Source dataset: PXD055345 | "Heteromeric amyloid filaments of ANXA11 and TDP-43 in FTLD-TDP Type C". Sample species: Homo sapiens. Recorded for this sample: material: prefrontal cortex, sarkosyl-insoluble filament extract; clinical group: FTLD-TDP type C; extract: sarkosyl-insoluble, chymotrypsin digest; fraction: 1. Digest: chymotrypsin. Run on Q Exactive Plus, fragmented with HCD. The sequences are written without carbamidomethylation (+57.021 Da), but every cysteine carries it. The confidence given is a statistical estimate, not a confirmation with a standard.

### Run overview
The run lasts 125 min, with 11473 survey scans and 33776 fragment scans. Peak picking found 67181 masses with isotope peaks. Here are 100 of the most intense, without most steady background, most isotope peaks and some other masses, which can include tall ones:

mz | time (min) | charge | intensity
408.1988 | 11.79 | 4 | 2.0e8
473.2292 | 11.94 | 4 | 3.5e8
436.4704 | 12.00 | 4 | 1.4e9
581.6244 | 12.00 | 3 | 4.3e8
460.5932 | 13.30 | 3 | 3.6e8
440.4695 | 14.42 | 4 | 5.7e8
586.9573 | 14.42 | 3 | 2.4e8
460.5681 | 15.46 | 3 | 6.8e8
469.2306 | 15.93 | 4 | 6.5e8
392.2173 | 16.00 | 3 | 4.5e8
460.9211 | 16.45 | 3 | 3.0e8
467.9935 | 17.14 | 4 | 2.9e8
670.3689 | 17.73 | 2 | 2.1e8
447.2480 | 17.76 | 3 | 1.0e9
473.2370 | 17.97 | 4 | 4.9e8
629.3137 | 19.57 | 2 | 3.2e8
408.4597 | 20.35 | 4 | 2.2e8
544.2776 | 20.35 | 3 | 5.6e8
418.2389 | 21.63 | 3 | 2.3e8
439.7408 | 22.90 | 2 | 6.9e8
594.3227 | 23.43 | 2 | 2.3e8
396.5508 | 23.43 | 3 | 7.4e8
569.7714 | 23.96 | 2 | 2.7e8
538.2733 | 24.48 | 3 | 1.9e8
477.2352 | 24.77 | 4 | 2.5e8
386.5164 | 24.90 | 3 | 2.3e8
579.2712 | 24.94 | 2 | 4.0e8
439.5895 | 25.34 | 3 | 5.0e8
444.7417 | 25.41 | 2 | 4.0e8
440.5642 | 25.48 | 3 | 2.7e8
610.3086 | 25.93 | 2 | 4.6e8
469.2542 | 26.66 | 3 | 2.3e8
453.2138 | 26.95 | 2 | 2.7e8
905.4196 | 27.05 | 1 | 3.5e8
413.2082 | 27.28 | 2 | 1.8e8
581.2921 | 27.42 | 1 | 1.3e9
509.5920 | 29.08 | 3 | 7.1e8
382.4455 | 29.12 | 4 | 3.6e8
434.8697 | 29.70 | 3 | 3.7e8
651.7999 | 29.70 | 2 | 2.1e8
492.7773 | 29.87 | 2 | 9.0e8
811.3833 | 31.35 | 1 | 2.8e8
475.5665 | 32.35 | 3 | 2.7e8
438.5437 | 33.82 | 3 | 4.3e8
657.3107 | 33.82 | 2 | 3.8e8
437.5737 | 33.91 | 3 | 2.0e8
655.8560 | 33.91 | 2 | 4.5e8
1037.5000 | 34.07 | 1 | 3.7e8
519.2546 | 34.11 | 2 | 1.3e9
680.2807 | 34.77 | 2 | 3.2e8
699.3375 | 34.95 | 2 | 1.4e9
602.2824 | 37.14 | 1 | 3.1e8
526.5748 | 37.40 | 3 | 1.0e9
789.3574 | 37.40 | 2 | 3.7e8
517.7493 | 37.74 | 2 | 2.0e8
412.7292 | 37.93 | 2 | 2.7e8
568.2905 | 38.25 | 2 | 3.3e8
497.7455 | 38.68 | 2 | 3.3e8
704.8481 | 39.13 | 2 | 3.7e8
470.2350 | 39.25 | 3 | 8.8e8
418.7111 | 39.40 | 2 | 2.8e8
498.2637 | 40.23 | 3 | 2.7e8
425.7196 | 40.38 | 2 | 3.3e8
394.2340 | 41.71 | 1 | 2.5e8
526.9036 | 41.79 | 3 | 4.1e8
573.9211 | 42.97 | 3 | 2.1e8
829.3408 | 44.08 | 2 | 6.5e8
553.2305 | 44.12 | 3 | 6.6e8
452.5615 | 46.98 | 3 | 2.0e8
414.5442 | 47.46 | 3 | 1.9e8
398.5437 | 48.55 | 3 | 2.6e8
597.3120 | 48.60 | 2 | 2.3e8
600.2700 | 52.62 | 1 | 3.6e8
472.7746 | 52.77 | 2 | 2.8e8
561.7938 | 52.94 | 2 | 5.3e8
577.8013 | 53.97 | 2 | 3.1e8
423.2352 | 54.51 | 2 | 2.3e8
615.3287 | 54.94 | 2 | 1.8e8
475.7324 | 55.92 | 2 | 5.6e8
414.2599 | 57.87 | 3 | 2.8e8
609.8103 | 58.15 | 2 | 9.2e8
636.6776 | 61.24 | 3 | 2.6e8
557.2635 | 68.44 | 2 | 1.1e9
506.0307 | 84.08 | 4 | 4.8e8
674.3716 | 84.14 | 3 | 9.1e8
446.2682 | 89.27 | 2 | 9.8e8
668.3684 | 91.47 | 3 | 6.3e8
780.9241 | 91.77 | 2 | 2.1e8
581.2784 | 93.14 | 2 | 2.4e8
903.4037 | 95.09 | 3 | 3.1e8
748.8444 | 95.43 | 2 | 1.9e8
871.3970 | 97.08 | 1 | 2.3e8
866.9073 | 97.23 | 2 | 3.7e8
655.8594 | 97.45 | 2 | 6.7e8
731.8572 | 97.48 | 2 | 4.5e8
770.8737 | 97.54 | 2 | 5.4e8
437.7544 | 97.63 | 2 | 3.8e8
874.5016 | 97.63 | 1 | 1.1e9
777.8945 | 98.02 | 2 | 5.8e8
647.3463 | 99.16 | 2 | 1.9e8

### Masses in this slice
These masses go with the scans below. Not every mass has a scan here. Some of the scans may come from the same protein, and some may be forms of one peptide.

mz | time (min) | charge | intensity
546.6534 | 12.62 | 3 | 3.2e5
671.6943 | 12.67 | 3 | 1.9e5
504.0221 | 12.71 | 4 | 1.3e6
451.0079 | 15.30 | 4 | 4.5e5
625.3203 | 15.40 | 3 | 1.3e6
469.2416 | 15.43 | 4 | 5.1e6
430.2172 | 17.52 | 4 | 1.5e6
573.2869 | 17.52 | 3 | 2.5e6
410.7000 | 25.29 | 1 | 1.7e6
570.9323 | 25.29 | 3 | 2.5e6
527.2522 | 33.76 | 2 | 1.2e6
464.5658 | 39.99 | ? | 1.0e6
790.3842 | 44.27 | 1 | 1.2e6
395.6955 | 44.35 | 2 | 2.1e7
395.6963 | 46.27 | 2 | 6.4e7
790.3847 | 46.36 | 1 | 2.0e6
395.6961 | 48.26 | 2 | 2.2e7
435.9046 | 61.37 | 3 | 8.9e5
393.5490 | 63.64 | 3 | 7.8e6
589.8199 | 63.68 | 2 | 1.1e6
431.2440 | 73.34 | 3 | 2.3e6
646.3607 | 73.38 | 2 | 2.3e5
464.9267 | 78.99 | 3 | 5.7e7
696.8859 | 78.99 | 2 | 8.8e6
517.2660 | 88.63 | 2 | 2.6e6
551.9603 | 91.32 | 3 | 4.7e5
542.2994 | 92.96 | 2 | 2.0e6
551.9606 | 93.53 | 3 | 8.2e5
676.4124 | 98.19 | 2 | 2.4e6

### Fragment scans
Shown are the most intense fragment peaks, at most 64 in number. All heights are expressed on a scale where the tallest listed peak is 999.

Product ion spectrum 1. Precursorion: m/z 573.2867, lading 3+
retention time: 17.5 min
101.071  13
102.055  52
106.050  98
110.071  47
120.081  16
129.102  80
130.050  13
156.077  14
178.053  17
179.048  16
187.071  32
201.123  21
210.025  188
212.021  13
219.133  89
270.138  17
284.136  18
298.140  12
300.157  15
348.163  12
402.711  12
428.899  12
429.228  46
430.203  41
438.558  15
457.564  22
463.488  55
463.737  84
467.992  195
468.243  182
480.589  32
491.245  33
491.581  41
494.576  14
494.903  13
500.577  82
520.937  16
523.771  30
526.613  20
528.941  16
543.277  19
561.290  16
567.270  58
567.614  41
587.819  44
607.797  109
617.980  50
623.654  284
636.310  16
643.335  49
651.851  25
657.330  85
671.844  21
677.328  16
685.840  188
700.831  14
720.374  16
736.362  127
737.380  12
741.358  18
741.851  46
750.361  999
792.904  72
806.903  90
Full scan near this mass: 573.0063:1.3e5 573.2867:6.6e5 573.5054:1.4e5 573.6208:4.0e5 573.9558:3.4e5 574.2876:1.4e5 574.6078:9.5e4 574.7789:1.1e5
Proposed peptide: RQEKGGSRGEEVGELS
Match confidence: 0.90
Other candidates: -
Source protein: 2',3'-cyclic-nucleotide 3'-phosphodiesterase (CNP, P09543)
Interpreted peaks:
101.071,imm. Q
102.055,imm. E
106.050,y1
187.071,int. GE
201.123,y2-H2O
219.133,y2
300.157,int. GEL
430.203,int. SRGE
543.277,b10^2
567.614,precursor-NH3^3
607.797,b11^2
657.330,b12^2
677.328,b13-NH3^2
685.840,b13^2
741.358,b14-H2O^2
741.851,b14-NH3^2
750.361,b14^2
806.903,b15^2

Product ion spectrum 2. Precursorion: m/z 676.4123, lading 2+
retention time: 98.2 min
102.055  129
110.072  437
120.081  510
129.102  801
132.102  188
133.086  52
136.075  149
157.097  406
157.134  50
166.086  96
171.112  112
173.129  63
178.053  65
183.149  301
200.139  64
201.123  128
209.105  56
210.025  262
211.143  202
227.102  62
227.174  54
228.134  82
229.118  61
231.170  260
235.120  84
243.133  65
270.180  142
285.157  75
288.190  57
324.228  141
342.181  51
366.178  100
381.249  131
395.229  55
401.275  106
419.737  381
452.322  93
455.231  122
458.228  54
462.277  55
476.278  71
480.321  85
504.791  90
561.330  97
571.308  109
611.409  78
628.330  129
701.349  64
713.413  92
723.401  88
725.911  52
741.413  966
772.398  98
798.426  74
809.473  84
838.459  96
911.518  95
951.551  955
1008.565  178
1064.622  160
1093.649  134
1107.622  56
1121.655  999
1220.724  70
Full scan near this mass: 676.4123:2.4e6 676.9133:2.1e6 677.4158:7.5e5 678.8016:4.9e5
Proposed peptide: KAEELGLPILGVL
Match confidence: 0.99
Other candidates: -
Source protein: 3-ketoacyl-CoA thiolase, peroxisomal (ACAA1, P09110)
Interpreted peaks:
102.055,imm. E
129.102,int. GV-CO
132.102,y1
157.097,int. GV
171.112,int. LG
183.149,int. LP-CO
200.139,b2
211.143,int. LP
227.174,int. IL
231.170,y2
243.133,int. EL
270.180,y3-H2O
288.190,y3
324.228,int. LPI
381.249,int. LGLP
401.275,y4
419.737,b8^2
458.228,b4
476.278,b9^2
480.321,int. PILGV
561.330,b11^2
571.308,b5
611.409,y6
628.330,b6
713.413,a7
723.401,b7-H2O
741.413,b7
838.459,b8
951.551,b9
1064.622,b10
1121.655,b11
1220.724,b12

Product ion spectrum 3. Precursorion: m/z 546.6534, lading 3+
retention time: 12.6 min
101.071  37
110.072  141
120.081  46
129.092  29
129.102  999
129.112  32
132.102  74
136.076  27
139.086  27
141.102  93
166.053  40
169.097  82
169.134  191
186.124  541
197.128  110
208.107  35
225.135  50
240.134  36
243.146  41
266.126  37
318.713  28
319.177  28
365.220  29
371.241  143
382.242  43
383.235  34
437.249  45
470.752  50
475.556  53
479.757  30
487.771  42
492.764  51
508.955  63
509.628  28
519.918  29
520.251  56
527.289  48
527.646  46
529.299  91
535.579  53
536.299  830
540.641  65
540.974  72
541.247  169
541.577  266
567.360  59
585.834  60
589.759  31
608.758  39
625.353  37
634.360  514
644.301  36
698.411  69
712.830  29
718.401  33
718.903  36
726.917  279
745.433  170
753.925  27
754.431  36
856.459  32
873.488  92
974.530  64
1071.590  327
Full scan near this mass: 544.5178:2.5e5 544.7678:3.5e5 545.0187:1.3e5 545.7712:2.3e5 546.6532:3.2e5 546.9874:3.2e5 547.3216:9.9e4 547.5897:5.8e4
Proposed peptide: GKGKPVPTQGSRKGGAL
Match confidence: 0.99
Other candidates: -
Source protein: 2',3'-cyclic-nucleotide 3'-phosphodiesterase (CNP, P09543)
Interpreted peaks:
101.071,imm. Q
129.112,imm. R
132.102,y1
169.097,b2-NH3
169.134,int. PV-CO
186.124,b2
197.128,int. PV
225.135,b3-H2O
243.146,b3
371.241,b4
382.242,int. GKPV
383.235,b8^2
437.249,y9^2
487.771,y10^2
527.289,y11-H2O^2
527.646,y16^3
536.299,y11^2
540.974,precursor-NH3^3
567.360,b6
585.834,y12^2
625.353,y13-H2O^2
634.360,y13^2
698.411,y14^2
718.401,b15^2
718.903,b15^2 13C
726.917,y15^2
745.433,y8
753.925,b16^2
754.431,b16^2 13C
856.459,y9-NH3
873.488,y9
974.530,y10
1071.590,y11

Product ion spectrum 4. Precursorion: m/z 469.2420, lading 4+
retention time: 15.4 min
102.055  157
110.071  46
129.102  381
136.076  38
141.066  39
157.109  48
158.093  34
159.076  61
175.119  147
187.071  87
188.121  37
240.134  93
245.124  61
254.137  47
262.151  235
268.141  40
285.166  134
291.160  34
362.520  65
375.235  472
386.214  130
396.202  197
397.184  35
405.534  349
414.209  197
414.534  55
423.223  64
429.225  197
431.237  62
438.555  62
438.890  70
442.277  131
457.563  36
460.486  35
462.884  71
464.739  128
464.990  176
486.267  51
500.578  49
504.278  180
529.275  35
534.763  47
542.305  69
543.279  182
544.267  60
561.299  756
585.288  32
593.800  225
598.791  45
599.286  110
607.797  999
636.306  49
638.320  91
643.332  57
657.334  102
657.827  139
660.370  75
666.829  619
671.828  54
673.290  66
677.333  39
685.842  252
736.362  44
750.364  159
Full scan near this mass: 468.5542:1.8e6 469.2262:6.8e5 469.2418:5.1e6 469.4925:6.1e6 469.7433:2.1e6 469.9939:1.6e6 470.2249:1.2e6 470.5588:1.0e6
Compared with scan 1, this peptide measures about 156.10 Da heavier. Recurring here: that scan's b10^2, b11^2, b12^2, b13^2 and b14^2. Moved by the same mass: scan 1's y1 to 262.151 (y2 here), y2 to 375.235 (y3 here).
Proposed peptide: RQEKGGSRGEEVGELSR
Match confidence: 0.99
Other candidates: -
Source protein: 2',3'-cyclic-nucleotide 3'-phosphodiesterase (CNP, P09543)
Interpreted peaks:
102.055,imm. E
157.109,y1-H2O
158.093,y1-NH3
159.076,int. GE-CO
175.119,y1
187.071,int. GE
188.121,y3^2
245.124,y2-NH3
262.151,y2
268.141,b2-NH3
285.166,b2
291.160,b5-H2O^2
362.520,b10^3
375.235,y3
386.214,a3
396.202,b3-H2O
397.184,b3-NH3
405.534,b11^3
414.209,b3
438.555,b12^3
438.890,b12^3 13C
457.563,b13^3
464.739,precursor-H2O^4
464.990,precursor-NH3^4
486.267,y4-H2O
500.578,b14^3
504.278,y4
534.763,b10-NH3^2
542.305,b4
543.279,b10^2
544.267,y5-NH3
561.299,y5
598.791,b11-H2O^2
599.286,b11-NH3^2
607.797,b11^2
638.320,y12^2
657.334,b12^2
657.827,y13-H2O^2
660.370,y6
666.829,y13^2
677.333,b13-NH3^2
685.842,b13^2
750.364,b14^2

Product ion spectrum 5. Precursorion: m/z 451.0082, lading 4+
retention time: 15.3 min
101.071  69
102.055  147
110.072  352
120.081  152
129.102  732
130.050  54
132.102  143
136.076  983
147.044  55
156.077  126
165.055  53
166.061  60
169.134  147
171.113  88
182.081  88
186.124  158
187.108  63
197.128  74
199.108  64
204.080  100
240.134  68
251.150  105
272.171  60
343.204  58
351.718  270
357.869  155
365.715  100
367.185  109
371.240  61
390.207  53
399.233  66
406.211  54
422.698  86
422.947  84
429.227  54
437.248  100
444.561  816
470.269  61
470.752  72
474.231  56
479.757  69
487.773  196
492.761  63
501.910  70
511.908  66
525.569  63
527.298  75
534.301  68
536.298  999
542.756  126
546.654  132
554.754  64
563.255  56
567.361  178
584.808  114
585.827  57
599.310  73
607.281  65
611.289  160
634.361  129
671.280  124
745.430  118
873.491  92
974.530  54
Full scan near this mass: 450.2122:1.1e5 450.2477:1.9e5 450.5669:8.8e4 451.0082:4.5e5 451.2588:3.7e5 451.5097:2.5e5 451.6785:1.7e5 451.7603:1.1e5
Against scan 3, the neutral mass is about 163.07 Da heavier. The peaks in common include that scan's y8, y9, y9^2, y10, y10^2, y11^2, y12^2 and y13^2. Shifted by that mass: scan 3's b3 to 406.211 (b4 here), b4 to 534.301 (b5 here).
Proposed peptide: YGKGKPVPTQGSRKGGAL
Match confidence: 0.99
Other candidates: -
Source protein: 2',3'-cyclic-nucleotide 3'-phosphodiesterase (CNP, P09543)
Interpreted peaks:
101.071,imm. Q
132.102,y1
136.076,imm. Y
357.869,y11^3
365.715,b7^2
371.240,int. GKGK
406.211,b4
437.248,y9^2
487.773,y10^2
527.298,y11-H2O^2
534.301,b5
536.298,y11^2
546.654,y17^3
585.827,y12^2
634.361,y13^2
745.430,y8
873.491,y9
974.530,y10

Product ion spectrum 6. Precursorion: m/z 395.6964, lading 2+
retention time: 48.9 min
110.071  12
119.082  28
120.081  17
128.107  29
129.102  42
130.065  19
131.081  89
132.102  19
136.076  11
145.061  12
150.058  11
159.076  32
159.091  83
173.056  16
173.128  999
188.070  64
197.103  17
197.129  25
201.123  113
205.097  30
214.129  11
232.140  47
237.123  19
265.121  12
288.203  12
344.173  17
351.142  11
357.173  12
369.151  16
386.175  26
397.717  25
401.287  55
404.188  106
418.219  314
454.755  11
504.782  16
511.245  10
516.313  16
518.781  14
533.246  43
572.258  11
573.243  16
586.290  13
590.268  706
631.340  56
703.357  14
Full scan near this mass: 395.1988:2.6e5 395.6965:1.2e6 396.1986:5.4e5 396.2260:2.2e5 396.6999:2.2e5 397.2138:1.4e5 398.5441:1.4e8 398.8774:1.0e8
Proposed peptide: SLGN[Deamidated]GRW
Match confidence: 0.90
Other candidates: -
Source protein: 2',3'-cyclic-nucleotide 3'-phosphodiesterase (CNP, P09543)
Interpreted peaks:
145.061,int. GN[Deamidated]-CO
159.091,imm. W
173.056,int. GN[Deamidated]
173.128,a2
201.123,b2
205.097,y1
214.129,int. GR
344.173,y2-NH3
418.219,y3
533.246,y4
573.243,y5-NH3
586.290,b6
590.268,y5
703.357,y6

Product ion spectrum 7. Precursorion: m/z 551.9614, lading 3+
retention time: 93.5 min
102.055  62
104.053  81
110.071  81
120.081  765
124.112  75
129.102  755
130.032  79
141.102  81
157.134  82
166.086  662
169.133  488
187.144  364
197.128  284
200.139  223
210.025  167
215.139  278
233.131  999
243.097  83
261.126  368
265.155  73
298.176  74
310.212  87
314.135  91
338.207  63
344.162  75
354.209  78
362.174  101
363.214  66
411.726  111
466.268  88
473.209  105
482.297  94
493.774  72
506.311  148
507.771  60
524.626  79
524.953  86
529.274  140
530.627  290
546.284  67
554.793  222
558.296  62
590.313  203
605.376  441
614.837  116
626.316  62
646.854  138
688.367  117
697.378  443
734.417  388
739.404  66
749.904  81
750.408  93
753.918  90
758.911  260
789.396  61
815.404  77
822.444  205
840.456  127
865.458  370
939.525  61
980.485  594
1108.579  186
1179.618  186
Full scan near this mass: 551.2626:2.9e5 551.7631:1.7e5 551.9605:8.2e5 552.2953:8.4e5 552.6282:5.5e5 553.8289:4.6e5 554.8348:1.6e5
Proposed peptide: M[Oxidation]LTLAKN[Deamidated]MEVRAIF
Match confidence: 0.99
Other candidates: -
Source protein: 2',3'-cyclic-nucleotide 3'-phosphodiesterase (CNP, P09543)
Interpreted peaks:
102.055,imm. E
104.053,imm. M
120.081,imm. F
166.086,y1
187.144,int. LT-CO
197.128,b2-CH4SO
200.139,int. AK
215.139,int. LT
233.131,a2
261.126,b2
298.176,b3-CH4SO
344.162,b3-H2O
362.174,b3
482.297,b5-CH4SO
506.311,y4
530.627,precursor-CH4SO^3
546.284,precursor-NH3^3
554.793,y9^2
590.313,y10^2
605.376,y5
646.854,y11^2
697.378,y12^2
734.417,y6
753.918,y13^2
865.458,y7
980.485,y8
1108.579,y9
1179.618,y10

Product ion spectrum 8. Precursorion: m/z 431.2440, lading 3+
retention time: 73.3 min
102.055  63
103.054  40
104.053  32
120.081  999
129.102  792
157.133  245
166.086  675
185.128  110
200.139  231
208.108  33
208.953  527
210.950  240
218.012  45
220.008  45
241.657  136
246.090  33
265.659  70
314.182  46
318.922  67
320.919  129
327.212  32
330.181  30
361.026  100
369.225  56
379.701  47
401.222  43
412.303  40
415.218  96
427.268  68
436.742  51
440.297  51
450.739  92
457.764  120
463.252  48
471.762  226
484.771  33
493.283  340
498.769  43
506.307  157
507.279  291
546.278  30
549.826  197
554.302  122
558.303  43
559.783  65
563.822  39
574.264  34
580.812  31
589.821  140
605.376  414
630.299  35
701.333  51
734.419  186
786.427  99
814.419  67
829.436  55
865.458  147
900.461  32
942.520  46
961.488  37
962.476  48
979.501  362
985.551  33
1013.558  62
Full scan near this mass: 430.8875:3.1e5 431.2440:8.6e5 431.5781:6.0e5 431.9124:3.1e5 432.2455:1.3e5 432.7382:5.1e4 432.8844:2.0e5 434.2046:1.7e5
Compared with scan 7, the neutral mass is about 362.15 Da lighter. Shared peaks include scan 7's y1, y4, y5, y6 and y7.
Proposed peptide: LAKNMEVRAIF
Match confidence: 0.99
Other candidates: -
Source protein: 2',3'-cyclic-nucleotide 3'-phosphodiesterase (CNP, P09543)
Interpreted peaks:
102.055,imm. E
104.053,imm. M
120.081,imm. F
157.133,a2
166.086,y1
185.128,b2
200.139,int. AK
246.090,int. NM
314.182,int. AKN
327.212,int. VRA
427.268,b4
440.297,int. VRAI
463.252,b8-NH3^2
471.762,b8^2
498.769,b9-NH3^2
506.307,y4
507.279,b9^2
554.302,y9^2
558.303,b5
563.822,b10^2
580.812,y10-H2O^2
589.821,y10^2
605.376,y5
734.419,y6
865.458,y7
942.520,b8
961.488,y8-H2O
962.476,y8-NH3
979.501,y8
1013.558,b9

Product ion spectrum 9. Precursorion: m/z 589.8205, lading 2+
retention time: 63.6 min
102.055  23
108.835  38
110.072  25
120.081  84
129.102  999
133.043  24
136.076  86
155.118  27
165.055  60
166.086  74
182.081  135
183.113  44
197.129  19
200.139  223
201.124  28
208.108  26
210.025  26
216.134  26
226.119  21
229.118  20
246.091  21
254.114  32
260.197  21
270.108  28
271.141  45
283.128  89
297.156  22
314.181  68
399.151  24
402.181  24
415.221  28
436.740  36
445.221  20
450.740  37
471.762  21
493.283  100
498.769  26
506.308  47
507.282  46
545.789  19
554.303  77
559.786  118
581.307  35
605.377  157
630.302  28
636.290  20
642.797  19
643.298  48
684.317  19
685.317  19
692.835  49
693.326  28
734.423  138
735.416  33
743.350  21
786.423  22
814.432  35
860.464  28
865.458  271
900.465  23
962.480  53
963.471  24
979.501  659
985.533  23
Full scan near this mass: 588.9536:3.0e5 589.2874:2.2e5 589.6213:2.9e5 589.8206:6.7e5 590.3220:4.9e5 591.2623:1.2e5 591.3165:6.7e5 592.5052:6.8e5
Against scan 8, the neutral mass is about 113.08 Da lighter. Shared peaks include scan 8's y1, y4, y5, y6, y7, y8 and y9^2. Shifted by that mass, divided by the ion's charge: scan 8's b4 to 314.181 (b3 here), b5 to 445.221 (b4 here), b8^2 to 415.221 (b7^2 here), b9 to 900.465 (b8 here), b9^2 to 450.740 (b8^2 here).
Proposed peptide: AKNMEVRAIF
Match confidence: 0.99
Other candidates: -
Source protein: 2',3'-cyclic-nucleotide 3'-phosphodiesterase (CNP, P09543)
Interpreted peaks:
102.055,imm. E
120.081,imm. F
166.086,y1
183.113,b2-NH3
200.139,b2
201.124,int. EV-CO
229.118,int. EV
246.091,int. NM
297.156,b3-NH3
314.181,b3
415.221,b7^2
445.221,b4
450.740,b8^2
498.769,b9-NH3^2
506.308,y4
507.282,b9^2
545.789,y9-NH3^2
554.303,y9^2
581.307,precursor-NH3^2
605.377,y5
734.423,y6
865.458,y7
900.465,b8
962.480,y8-NH3
979.501,y8

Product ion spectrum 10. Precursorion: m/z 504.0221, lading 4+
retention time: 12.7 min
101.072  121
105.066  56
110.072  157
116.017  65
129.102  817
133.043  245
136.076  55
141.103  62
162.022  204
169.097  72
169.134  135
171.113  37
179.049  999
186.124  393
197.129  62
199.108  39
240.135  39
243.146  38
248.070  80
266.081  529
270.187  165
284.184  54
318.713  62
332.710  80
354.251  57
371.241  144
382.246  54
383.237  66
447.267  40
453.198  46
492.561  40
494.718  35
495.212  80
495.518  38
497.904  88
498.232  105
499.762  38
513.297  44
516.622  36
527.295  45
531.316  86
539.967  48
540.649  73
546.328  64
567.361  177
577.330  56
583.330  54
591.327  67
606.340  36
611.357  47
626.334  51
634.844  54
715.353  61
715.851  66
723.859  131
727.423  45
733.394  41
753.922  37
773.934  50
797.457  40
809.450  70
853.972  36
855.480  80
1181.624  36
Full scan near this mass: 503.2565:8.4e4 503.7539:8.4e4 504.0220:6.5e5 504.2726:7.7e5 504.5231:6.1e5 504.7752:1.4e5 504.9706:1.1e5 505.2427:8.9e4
Relative to scan 3, the neutral mass is about 375.12 Da heavier. Shared peaks include that scan's b2, b3, b4, b6, b8^2 and b16^2. Moved by the same mass, divided by the ion's charge: that scan's y11^2 to 723.859 (y14^2 here).
Proposed peptide: GKGKPVPTQGSRKGGALQSC
Match confidence: 0.99
Other candidates: -
Source protein: 2',3'-cyclic-nucleotide 3'-phosphodiesterase (CNP, P09543)
Interpreted peaks:
101.072,imm. Q
133.043,imm. C(cam)
169.097,b2-NH3
169.134,int. PV-CO
171.113,int. PT-CO
179.049,y1
186.124,b2
197.129,int. PV
199.108,int. PT
243.146,b3
248.070,y2-H2O
266.081,y2
284.184,b6^2
332.710,b7^2
371.241,b4
382.246,int. GKPV
383.237,b8^2
447.267,b9^2
499.762,precursor-NH3^4
540.649,b17^3
567.361,b6
583.330,b18^3
715.353,y14-NH3^2
715.851,y14-NH3^2 13C
723.859,y14^2
753.922,b16^2

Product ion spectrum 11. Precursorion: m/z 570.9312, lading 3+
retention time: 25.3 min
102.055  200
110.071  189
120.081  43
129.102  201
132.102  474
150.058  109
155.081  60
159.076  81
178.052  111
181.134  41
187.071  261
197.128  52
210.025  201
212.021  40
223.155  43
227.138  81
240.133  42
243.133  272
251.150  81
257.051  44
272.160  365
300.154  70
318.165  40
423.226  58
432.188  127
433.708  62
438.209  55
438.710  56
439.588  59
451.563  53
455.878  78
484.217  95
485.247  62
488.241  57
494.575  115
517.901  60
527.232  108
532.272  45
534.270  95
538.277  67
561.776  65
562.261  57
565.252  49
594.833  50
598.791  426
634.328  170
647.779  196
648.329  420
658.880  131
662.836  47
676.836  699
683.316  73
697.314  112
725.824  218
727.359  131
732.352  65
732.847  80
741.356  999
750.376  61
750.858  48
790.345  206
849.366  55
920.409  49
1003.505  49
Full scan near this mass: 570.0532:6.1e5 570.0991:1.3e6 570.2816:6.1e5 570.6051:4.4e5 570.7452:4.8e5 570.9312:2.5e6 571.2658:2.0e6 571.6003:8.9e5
Proposed peptide: RQEKGGS[Phospho]RGEEVGEL
Match confidence: 0.70
Other candidates: other, 0.30
Source protein: 2',3'-cyclic-nucleotide 3'-phosphodiesterase (CNP, P09543), if the peptide is right
Interpreted peaks:
102.055,imm. E
132.102,y1
159.076,int. GE-CO
187.071,int. GE
243.133,y2-H2O
300.154,y3-H2O
318.165,y3
534.270,b10-H3PO4^2
538.277,precursor-H3PO4^3
565.252,precursor-NH3^3
598.791,b11-H3PO4^2
647.779,b11^2
648.329,b12-H3PO4^2
676.836,b13-H3PO4^2
697.314,b12^2
725.824,b13^2
741.356,b14-H3PO4^2
790.345,b14^2

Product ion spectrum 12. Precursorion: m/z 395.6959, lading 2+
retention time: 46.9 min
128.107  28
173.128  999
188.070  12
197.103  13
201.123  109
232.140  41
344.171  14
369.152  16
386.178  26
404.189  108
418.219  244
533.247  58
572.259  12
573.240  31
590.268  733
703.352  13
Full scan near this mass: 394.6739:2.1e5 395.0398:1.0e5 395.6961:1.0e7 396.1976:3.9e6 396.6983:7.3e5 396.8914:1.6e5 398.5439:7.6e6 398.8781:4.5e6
The same precursor as scan 6, but 2 min earlier. Shared peaks include that scan's b2, y3, y4, y5 and y6.
Proposed peptide: SLGN[Deamidated]GRW
Match confidence: 0.99
Other candidates: -
Source protein: 2',3'-cyclic-nucleotide 3'-phosphodiesterase (CNP, P09543)
Interpreted peaks:
173.128,a2
201.123,b2
344.171,y2-NH3
386.178,int. GN[Deamidated]GR
418.219,y3
533.247,y4
573.240,y5-NH3
590.268,y5
703.352,y6

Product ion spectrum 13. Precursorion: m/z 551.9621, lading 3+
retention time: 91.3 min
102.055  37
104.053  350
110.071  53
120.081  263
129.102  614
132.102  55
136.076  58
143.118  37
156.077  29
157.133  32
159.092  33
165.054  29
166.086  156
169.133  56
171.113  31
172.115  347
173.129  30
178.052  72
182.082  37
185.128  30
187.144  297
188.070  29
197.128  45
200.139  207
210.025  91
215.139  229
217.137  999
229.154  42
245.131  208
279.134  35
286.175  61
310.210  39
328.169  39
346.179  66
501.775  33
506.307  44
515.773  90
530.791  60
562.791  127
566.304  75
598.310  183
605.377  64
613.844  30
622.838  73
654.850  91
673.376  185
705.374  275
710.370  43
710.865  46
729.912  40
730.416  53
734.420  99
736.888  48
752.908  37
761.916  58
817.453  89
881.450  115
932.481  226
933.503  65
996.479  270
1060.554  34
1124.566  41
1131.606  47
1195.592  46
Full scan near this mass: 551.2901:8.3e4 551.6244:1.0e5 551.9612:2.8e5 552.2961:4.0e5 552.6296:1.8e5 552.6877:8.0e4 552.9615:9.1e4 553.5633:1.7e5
Same precursor as scan 7, but 2 min earlier. A modification may sit on another residue here, which would move the fragments between the two sites. Recurring here: that scan's y1, y4, y5 and y6.
Proposed peptide: MLTLAKN[Deamidated]M[Oxidation]EVRAIF
Match confidence: 0.99
Other candidates: -
Source protein: 2',3'-cyclic-nucleotide 3'-phosphodiesterase (CNP, P09543)
Interpreted peaks:
102.055,imm. E
104.053,imm. M
120.081,imm. F
157.133,int. LA-CO
166.086,y1
185.128,int. LA
187.144,int. LT-CO
197.128,int. LT-H2O
200.139,int. AK
215.139,int. LT
217.137,a2
245.131,b2
286.175,int. TLA
328.169,b3-H2O
346.179,b3
506.307,y4
530.791,y9-CH4SO^2
562.791,y9^2
598.310,y10^2
605.377,y5
654.850,y11^2
673.376,y12-CH4SO^2
705.374,y12^2
729.912,y13-CH4SO^2
730.416,y13-CH4SO^2 13C
734.420,y6
752.908,y13-H2O^2
761.916,y13^2
817.453,y7-CH4SO
881.450,y7
932.481,y8-CH4SO
996.479,y8
1124.566,y9
1131.606,y10-CH4SO

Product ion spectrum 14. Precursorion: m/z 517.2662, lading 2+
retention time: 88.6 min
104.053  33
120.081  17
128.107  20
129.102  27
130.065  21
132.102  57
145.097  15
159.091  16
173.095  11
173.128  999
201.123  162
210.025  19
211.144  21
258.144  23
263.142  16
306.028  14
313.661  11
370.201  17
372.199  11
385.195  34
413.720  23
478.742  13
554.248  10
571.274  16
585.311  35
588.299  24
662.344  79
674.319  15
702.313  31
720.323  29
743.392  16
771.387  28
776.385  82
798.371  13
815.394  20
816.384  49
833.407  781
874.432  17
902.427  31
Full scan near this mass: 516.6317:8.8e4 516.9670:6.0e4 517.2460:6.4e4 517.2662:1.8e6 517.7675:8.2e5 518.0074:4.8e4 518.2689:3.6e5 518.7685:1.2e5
Against scan 6, this peptide measures about 243.14 Da heavier. The peaks in common include scan 6's b2. Shifted by that mass: scan 6's y4 to 776.385 (y6 here), y5 to 833.407 (y7 here).
Proposed peptide: SLGNGRWML
Match confidence: 0.99
Other candidates: -
Source protein: 2',3'-cyclic-nucleotide 3'-phosphodiesterase (CNP, P09543)
Interpreted peaks:
104.053,imm. M
132.102,y1
159.091,imm. W
173.128,a2
201.123,b2
258.144,b3
263.142,y2
385.195,int. GNGR
585.311,b6
588.299,y4-NH3
662.344,y5
743.392,a7
771.387,b7
776.385,y6
816.384,y7-NH3
833.407,y7
874.432,a8
902.427,b8

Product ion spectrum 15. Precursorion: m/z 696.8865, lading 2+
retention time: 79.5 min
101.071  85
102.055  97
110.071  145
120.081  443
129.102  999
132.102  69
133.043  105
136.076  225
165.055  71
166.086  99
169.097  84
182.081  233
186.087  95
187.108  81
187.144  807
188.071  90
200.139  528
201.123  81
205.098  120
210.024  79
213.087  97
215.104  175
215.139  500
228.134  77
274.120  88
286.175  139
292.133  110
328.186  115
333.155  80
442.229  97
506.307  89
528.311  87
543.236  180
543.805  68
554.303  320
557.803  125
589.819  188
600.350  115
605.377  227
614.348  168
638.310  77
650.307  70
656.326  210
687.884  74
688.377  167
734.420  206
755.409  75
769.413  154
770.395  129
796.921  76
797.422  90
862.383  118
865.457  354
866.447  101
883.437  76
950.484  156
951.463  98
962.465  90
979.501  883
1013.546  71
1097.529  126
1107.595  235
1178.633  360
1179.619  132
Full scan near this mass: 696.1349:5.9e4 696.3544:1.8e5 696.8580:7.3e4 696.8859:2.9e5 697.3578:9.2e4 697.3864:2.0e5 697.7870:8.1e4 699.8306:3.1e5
Compared with scan 8, this peptide measures about 101.05 Da heavier. The peaks in common include scan 8's y1, y4, y5, y6, y7, y8, y9^2 and y10^2. Shifted by that mass, divided by the ion's charge: that scan's b2 to 286.175 (b3 here), b4 to 528.311 (b5 here), b9^2 to 557.803 (b10^2 here), b10^2 to 614.348 (b11^2 here).
Proposed peptide: TLAKNMEVRAIF
Match confidence: 0.99
Other candidates: -
Source protein: 2',3'-cyclic-nucleotide 3'-phosphodiesterase (CNP, P09543)
Interpreted peaks:
102.055,imm. E
120.081,imm. F
166.086,y1
187.144,a2
200.139,int. AK
215.139,b2
286.175,b3
506.307,y4
528.311,b5
554.303,y9^2
557.803,b10^2
589.819,y10^2
605.377,y5
614.348,b11^2
687.884,precursor-H2O^2
688.377,precursor-NH3^2
734.420,y6
865.457,y7
962.465,y8-NH3
979.501,y8
1107.595,y9
1178.633,y10

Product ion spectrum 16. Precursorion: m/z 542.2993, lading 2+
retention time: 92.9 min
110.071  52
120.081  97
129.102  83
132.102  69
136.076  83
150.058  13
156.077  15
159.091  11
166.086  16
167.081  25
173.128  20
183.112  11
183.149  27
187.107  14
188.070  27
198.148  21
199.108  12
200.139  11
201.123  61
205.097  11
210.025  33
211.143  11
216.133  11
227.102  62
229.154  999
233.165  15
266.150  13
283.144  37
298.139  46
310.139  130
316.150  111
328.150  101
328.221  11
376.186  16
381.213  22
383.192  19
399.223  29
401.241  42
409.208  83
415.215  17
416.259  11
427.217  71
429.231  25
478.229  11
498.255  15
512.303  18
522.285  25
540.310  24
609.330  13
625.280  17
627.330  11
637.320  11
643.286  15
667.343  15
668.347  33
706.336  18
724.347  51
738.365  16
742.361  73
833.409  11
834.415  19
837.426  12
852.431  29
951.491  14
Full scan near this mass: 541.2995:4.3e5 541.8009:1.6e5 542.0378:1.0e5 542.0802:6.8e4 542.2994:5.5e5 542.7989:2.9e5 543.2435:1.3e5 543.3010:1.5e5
Proposed peptide: LSDIPETVPL
Match confidence: 0.98
Other candidates: -
Source protein: 3-ketoacyl-CoA thiolase, peroxisomal (ACAA1, P09110)
Interpreted peaks:
132.102,y1
173.128,a2
183.112,b2-H2O
199.108,int. PE-CO
201.123,b2
211.143,y2-H2O
227.102,int. PE
229.154,y2
298.139,b3-H2O
310.139,int. PET-H2O
316.150,b3
328.150,int. PET
328.221,y3
401.241,a4
427.217,int. PETV
429.231,b4
637.320,b6-H2O
738.365,b7-H2O
837.426,b8-H2O

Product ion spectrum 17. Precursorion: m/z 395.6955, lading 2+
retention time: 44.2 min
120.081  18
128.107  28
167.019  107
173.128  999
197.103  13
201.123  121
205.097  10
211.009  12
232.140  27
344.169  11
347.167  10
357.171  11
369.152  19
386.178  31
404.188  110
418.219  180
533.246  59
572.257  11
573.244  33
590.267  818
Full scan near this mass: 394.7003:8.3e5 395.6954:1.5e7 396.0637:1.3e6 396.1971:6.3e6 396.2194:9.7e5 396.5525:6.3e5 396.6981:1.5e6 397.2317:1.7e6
Same precursor as scan 12, but 3 min earlier. Shared peaks include scan 12's b2, y3, y4 and y5.
Proposed peptide: SLGN[Deamidated]GRW
Match confidence: 0.99
Other candidates: -
Source protein: 2',3'-cyclic-nucleotide 3'-phosphodiesterase (CNP, P09543)
Interpreted peaks:
173.128,a2
201.123,b2
205.097,y1
344.169,y2-NH3
386.178,int. GN[Deamidated]GR
418.219,y3
533.246,y4
573.244,y5-NH3
590.267,y5

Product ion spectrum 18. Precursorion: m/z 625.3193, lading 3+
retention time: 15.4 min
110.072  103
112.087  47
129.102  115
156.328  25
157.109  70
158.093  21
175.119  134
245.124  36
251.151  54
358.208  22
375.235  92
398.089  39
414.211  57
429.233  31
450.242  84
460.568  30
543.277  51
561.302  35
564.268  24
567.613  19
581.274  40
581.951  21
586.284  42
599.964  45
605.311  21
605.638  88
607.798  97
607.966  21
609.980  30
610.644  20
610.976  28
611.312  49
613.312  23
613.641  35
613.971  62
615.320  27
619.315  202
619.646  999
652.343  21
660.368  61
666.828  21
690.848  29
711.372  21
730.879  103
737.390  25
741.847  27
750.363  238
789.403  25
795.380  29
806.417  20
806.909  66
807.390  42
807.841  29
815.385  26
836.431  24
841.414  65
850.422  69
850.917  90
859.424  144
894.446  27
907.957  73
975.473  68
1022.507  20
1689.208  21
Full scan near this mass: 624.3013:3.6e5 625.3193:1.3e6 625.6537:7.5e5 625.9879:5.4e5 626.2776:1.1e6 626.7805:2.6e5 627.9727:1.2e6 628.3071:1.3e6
The same neutral mass as scan 4, at another charge and at about the same time. Shared peaks include scan 4's b10^2, b11^2, b14^2, y1, y3, y5, y6 and y13^2.
Proposed peptide: RQEKGGSRGEEVGELSR
Match confidence: 0.99
Other candidates: -
Source protein: 2',3'-cyclic-nucleotide 3'-phosphodiesterase (CNP, P09543)
Interpreted peaks:
112.087,imm. R-NH3
157.109,y1-H2O
158.093,y1-NH3
175.119,y1
245.124,y2-NH3
358.208,y3-NH3
375.235,y3
414.211,b3
450.242,b8^2
543.277,b10^2
561.302,y5
607.798,b11^2
619.315,precursor-H2O^3
619.646,precursor-NH3^3
660.368,y6
666.828,y13^2
730.879,y14^2
741.847,b14-NH3^2
750.363,b14^2
789.403,y7
806.909,b15^2
841.414,b16-H2O^2
850.422,b16^2
850.917,y16-NH3^2
859.424,y16^2
975.473,y9

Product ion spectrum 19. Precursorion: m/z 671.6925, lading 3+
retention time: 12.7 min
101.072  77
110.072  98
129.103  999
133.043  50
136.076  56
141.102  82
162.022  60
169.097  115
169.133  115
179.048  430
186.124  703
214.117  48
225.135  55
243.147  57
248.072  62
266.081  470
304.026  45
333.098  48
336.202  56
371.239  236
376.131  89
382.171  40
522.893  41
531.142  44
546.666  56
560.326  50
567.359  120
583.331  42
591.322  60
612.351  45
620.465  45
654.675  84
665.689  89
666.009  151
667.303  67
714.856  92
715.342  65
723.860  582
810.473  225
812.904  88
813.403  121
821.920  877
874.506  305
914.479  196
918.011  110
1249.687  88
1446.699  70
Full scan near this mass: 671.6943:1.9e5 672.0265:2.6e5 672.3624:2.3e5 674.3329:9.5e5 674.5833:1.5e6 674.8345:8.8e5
The same neutral mass as scan 10, in a different charge state and at about the same time. Shared peaks include scan 10's b2, b3, b4, b6, y1, y2 and y14^2.
Proposed peptide: GKGKPVPTQGSRKGGALQSC
Match confidence: 0.90
Other candidates: -
Source protein: 2',3'-cyclic-nucleotide 3'-phosphodiesterase (CNP, P09543)
Interpreted peaks:
101.072,imm. Q
133.043,imm. C(cam)
169.097,b2-NH3
179.048,y1
186.124,b2
225.135,b3-H2O
243.147,b3
248.072,y2-H2O
266.081,y2
371.239,b4
376.131,y3-H2O
567.359,b6
665.689,precursor-H2O^3
666.009,precursor-NH3^3
714.856,y14-H2O^2
715.342,y14-NH3^2
723.860,y14^2
810.473,b17^2
812.904,y16-H2O^2
813.403,y16-NH3^2
821.920,y16^2
874.506,b18^2
914.479,y18^2
918.011,b19^2
1446.699,y14

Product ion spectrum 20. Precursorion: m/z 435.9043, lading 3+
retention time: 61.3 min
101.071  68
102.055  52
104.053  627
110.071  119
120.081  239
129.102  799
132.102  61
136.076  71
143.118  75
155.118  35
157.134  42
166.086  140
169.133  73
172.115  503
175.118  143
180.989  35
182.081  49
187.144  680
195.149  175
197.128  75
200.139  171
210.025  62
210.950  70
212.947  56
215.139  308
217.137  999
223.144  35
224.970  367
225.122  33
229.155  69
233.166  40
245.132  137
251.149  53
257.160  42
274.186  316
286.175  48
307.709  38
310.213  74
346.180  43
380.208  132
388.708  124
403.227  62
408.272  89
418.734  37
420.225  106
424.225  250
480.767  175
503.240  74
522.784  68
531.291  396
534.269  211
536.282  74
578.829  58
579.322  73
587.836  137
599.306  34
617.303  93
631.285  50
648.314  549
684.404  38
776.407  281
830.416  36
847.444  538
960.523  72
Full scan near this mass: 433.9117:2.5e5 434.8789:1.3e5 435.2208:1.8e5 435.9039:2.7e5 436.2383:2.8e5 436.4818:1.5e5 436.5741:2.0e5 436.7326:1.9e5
Against scan 13, this peptide measures about 348.17 Da lighter. Shared peaks include scan 13's b2 and b3. Moved by the same mass, divided by the ion's charge: that scan's y8 to 648.314 (y5 here), y9 to 776.407 (y6 here), y9^2 to 388.708 (y6^2 here), y10^2 to 424.225 (y7^2 here), y11^2 to 480.767 (y8^2 here).
Proposed peptide: MLTLAKNMEVR
Match confidence: 0.99
Other candidates: -
Source protein: 2',3'-cyclic-nucleotide 3'-phosphodiesterase (CNP, P09543)
Interpreted peaks:
102.055,imm. E
104.053,imm. M
175.118,y1
187.144,int. LT-CO
197.128,int. LT-H2O
200.139,int. AK
215.139,int. LT
217.137,a2
245.132,b2
257.160,y2-NH3
274.186,y2
286.175,int. TLA
346.180,b3
388.708,y6^2
403.227,y3
424.225,y7^2
480.767,y8^2
522.784,y9-NH3^2
531.291,y9^2
534.269,y4
578.829,y10-H2O^2
579.322,y10-NH3^2
587.836,y10^2
631.285,y5-NH3
648.314,y5
776.407,y6
830.416,y7-NH3
847.444,y7
960.523,y8

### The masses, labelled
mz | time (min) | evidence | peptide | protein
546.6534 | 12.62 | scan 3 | GKGKPVPTQGSRKGGAL | CNP
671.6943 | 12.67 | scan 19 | GKGKPVPTQGSRKGGALQSC | CNP
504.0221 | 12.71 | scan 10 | GKGKPVPTQGSRKGGALQSC | CNP
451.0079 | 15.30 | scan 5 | YGKGKPVPTQGSRKGGAL | CNP
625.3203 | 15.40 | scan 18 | RQEKGGSRGEEVGELSR | CNP
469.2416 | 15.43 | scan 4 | RQEKGGSRGEEVGELSR | CNP
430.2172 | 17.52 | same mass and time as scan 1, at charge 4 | RQEKGGSRGEEVGELS | CNP
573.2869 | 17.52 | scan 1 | RQEKGGSRGEEVGELS | CNP
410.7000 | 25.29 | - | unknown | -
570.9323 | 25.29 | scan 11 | RQEKGGS[Phospho]RGEEVGEL (uncertain) | CNP, if the peptide is right
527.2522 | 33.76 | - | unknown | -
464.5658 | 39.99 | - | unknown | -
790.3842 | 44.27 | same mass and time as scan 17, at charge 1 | SLGN[Deamidated]GRW | CNP
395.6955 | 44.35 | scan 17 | SLGN[Deamidated]GRW | CNP
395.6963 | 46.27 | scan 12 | SLGN[Deamidated]GRW | CNP
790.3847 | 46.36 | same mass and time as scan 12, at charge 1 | SLGN[Deamidated]GRW | CNP
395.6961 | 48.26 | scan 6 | SLGN[Deamidated]GRW | CNP
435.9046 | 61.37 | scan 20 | MLTLAKNMEVR | CNP
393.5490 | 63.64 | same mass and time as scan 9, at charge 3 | AKNMEVRAIF | CNP
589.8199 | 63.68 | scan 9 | AKNMEVRAIF | CNP
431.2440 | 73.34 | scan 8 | LAKNMEVRAIF | CNP
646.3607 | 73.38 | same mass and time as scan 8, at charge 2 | LAKNMEVRAIF | CNP
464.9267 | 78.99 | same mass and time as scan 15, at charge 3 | TLAKNMEVRAIF | CNP
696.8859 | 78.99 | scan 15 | TLAKNMEVRAIF | CNP
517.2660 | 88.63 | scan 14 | SLGNGRWML | CNP
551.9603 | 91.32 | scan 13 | MLTLAKN[Deamidated]M[Oxidation]EVRAIF | CNP
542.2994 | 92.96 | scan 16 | LSDIPETVPL | ACAA1
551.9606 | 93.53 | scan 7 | M[Oxidation]LTLAKN[Deamidated]MEVRAIF | CNP
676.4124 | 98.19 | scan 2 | KAEELGLPILGVL | ACAA1

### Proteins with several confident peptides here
- Scans 1, 3, 4, 5, 6, 7, 8, 9, 10, 12, 13, 14, 15, 17, 18, 19 and 20: 12 peptides of 2',3'-cyclic-nucleotide 3'-phosphodiesterase (CNP, P09543). These scans cover residues 353-369, 374-394 and 398-418 of its 421 residues. Scan 11 may belong here too.
- Scans 2 and 16: 2 peptides of 3-ketoacyl-CoA thiolase, peroxisomal (ACAA1, P09110). These scans cover residues 107-116 and 292-304 of its 424 residues.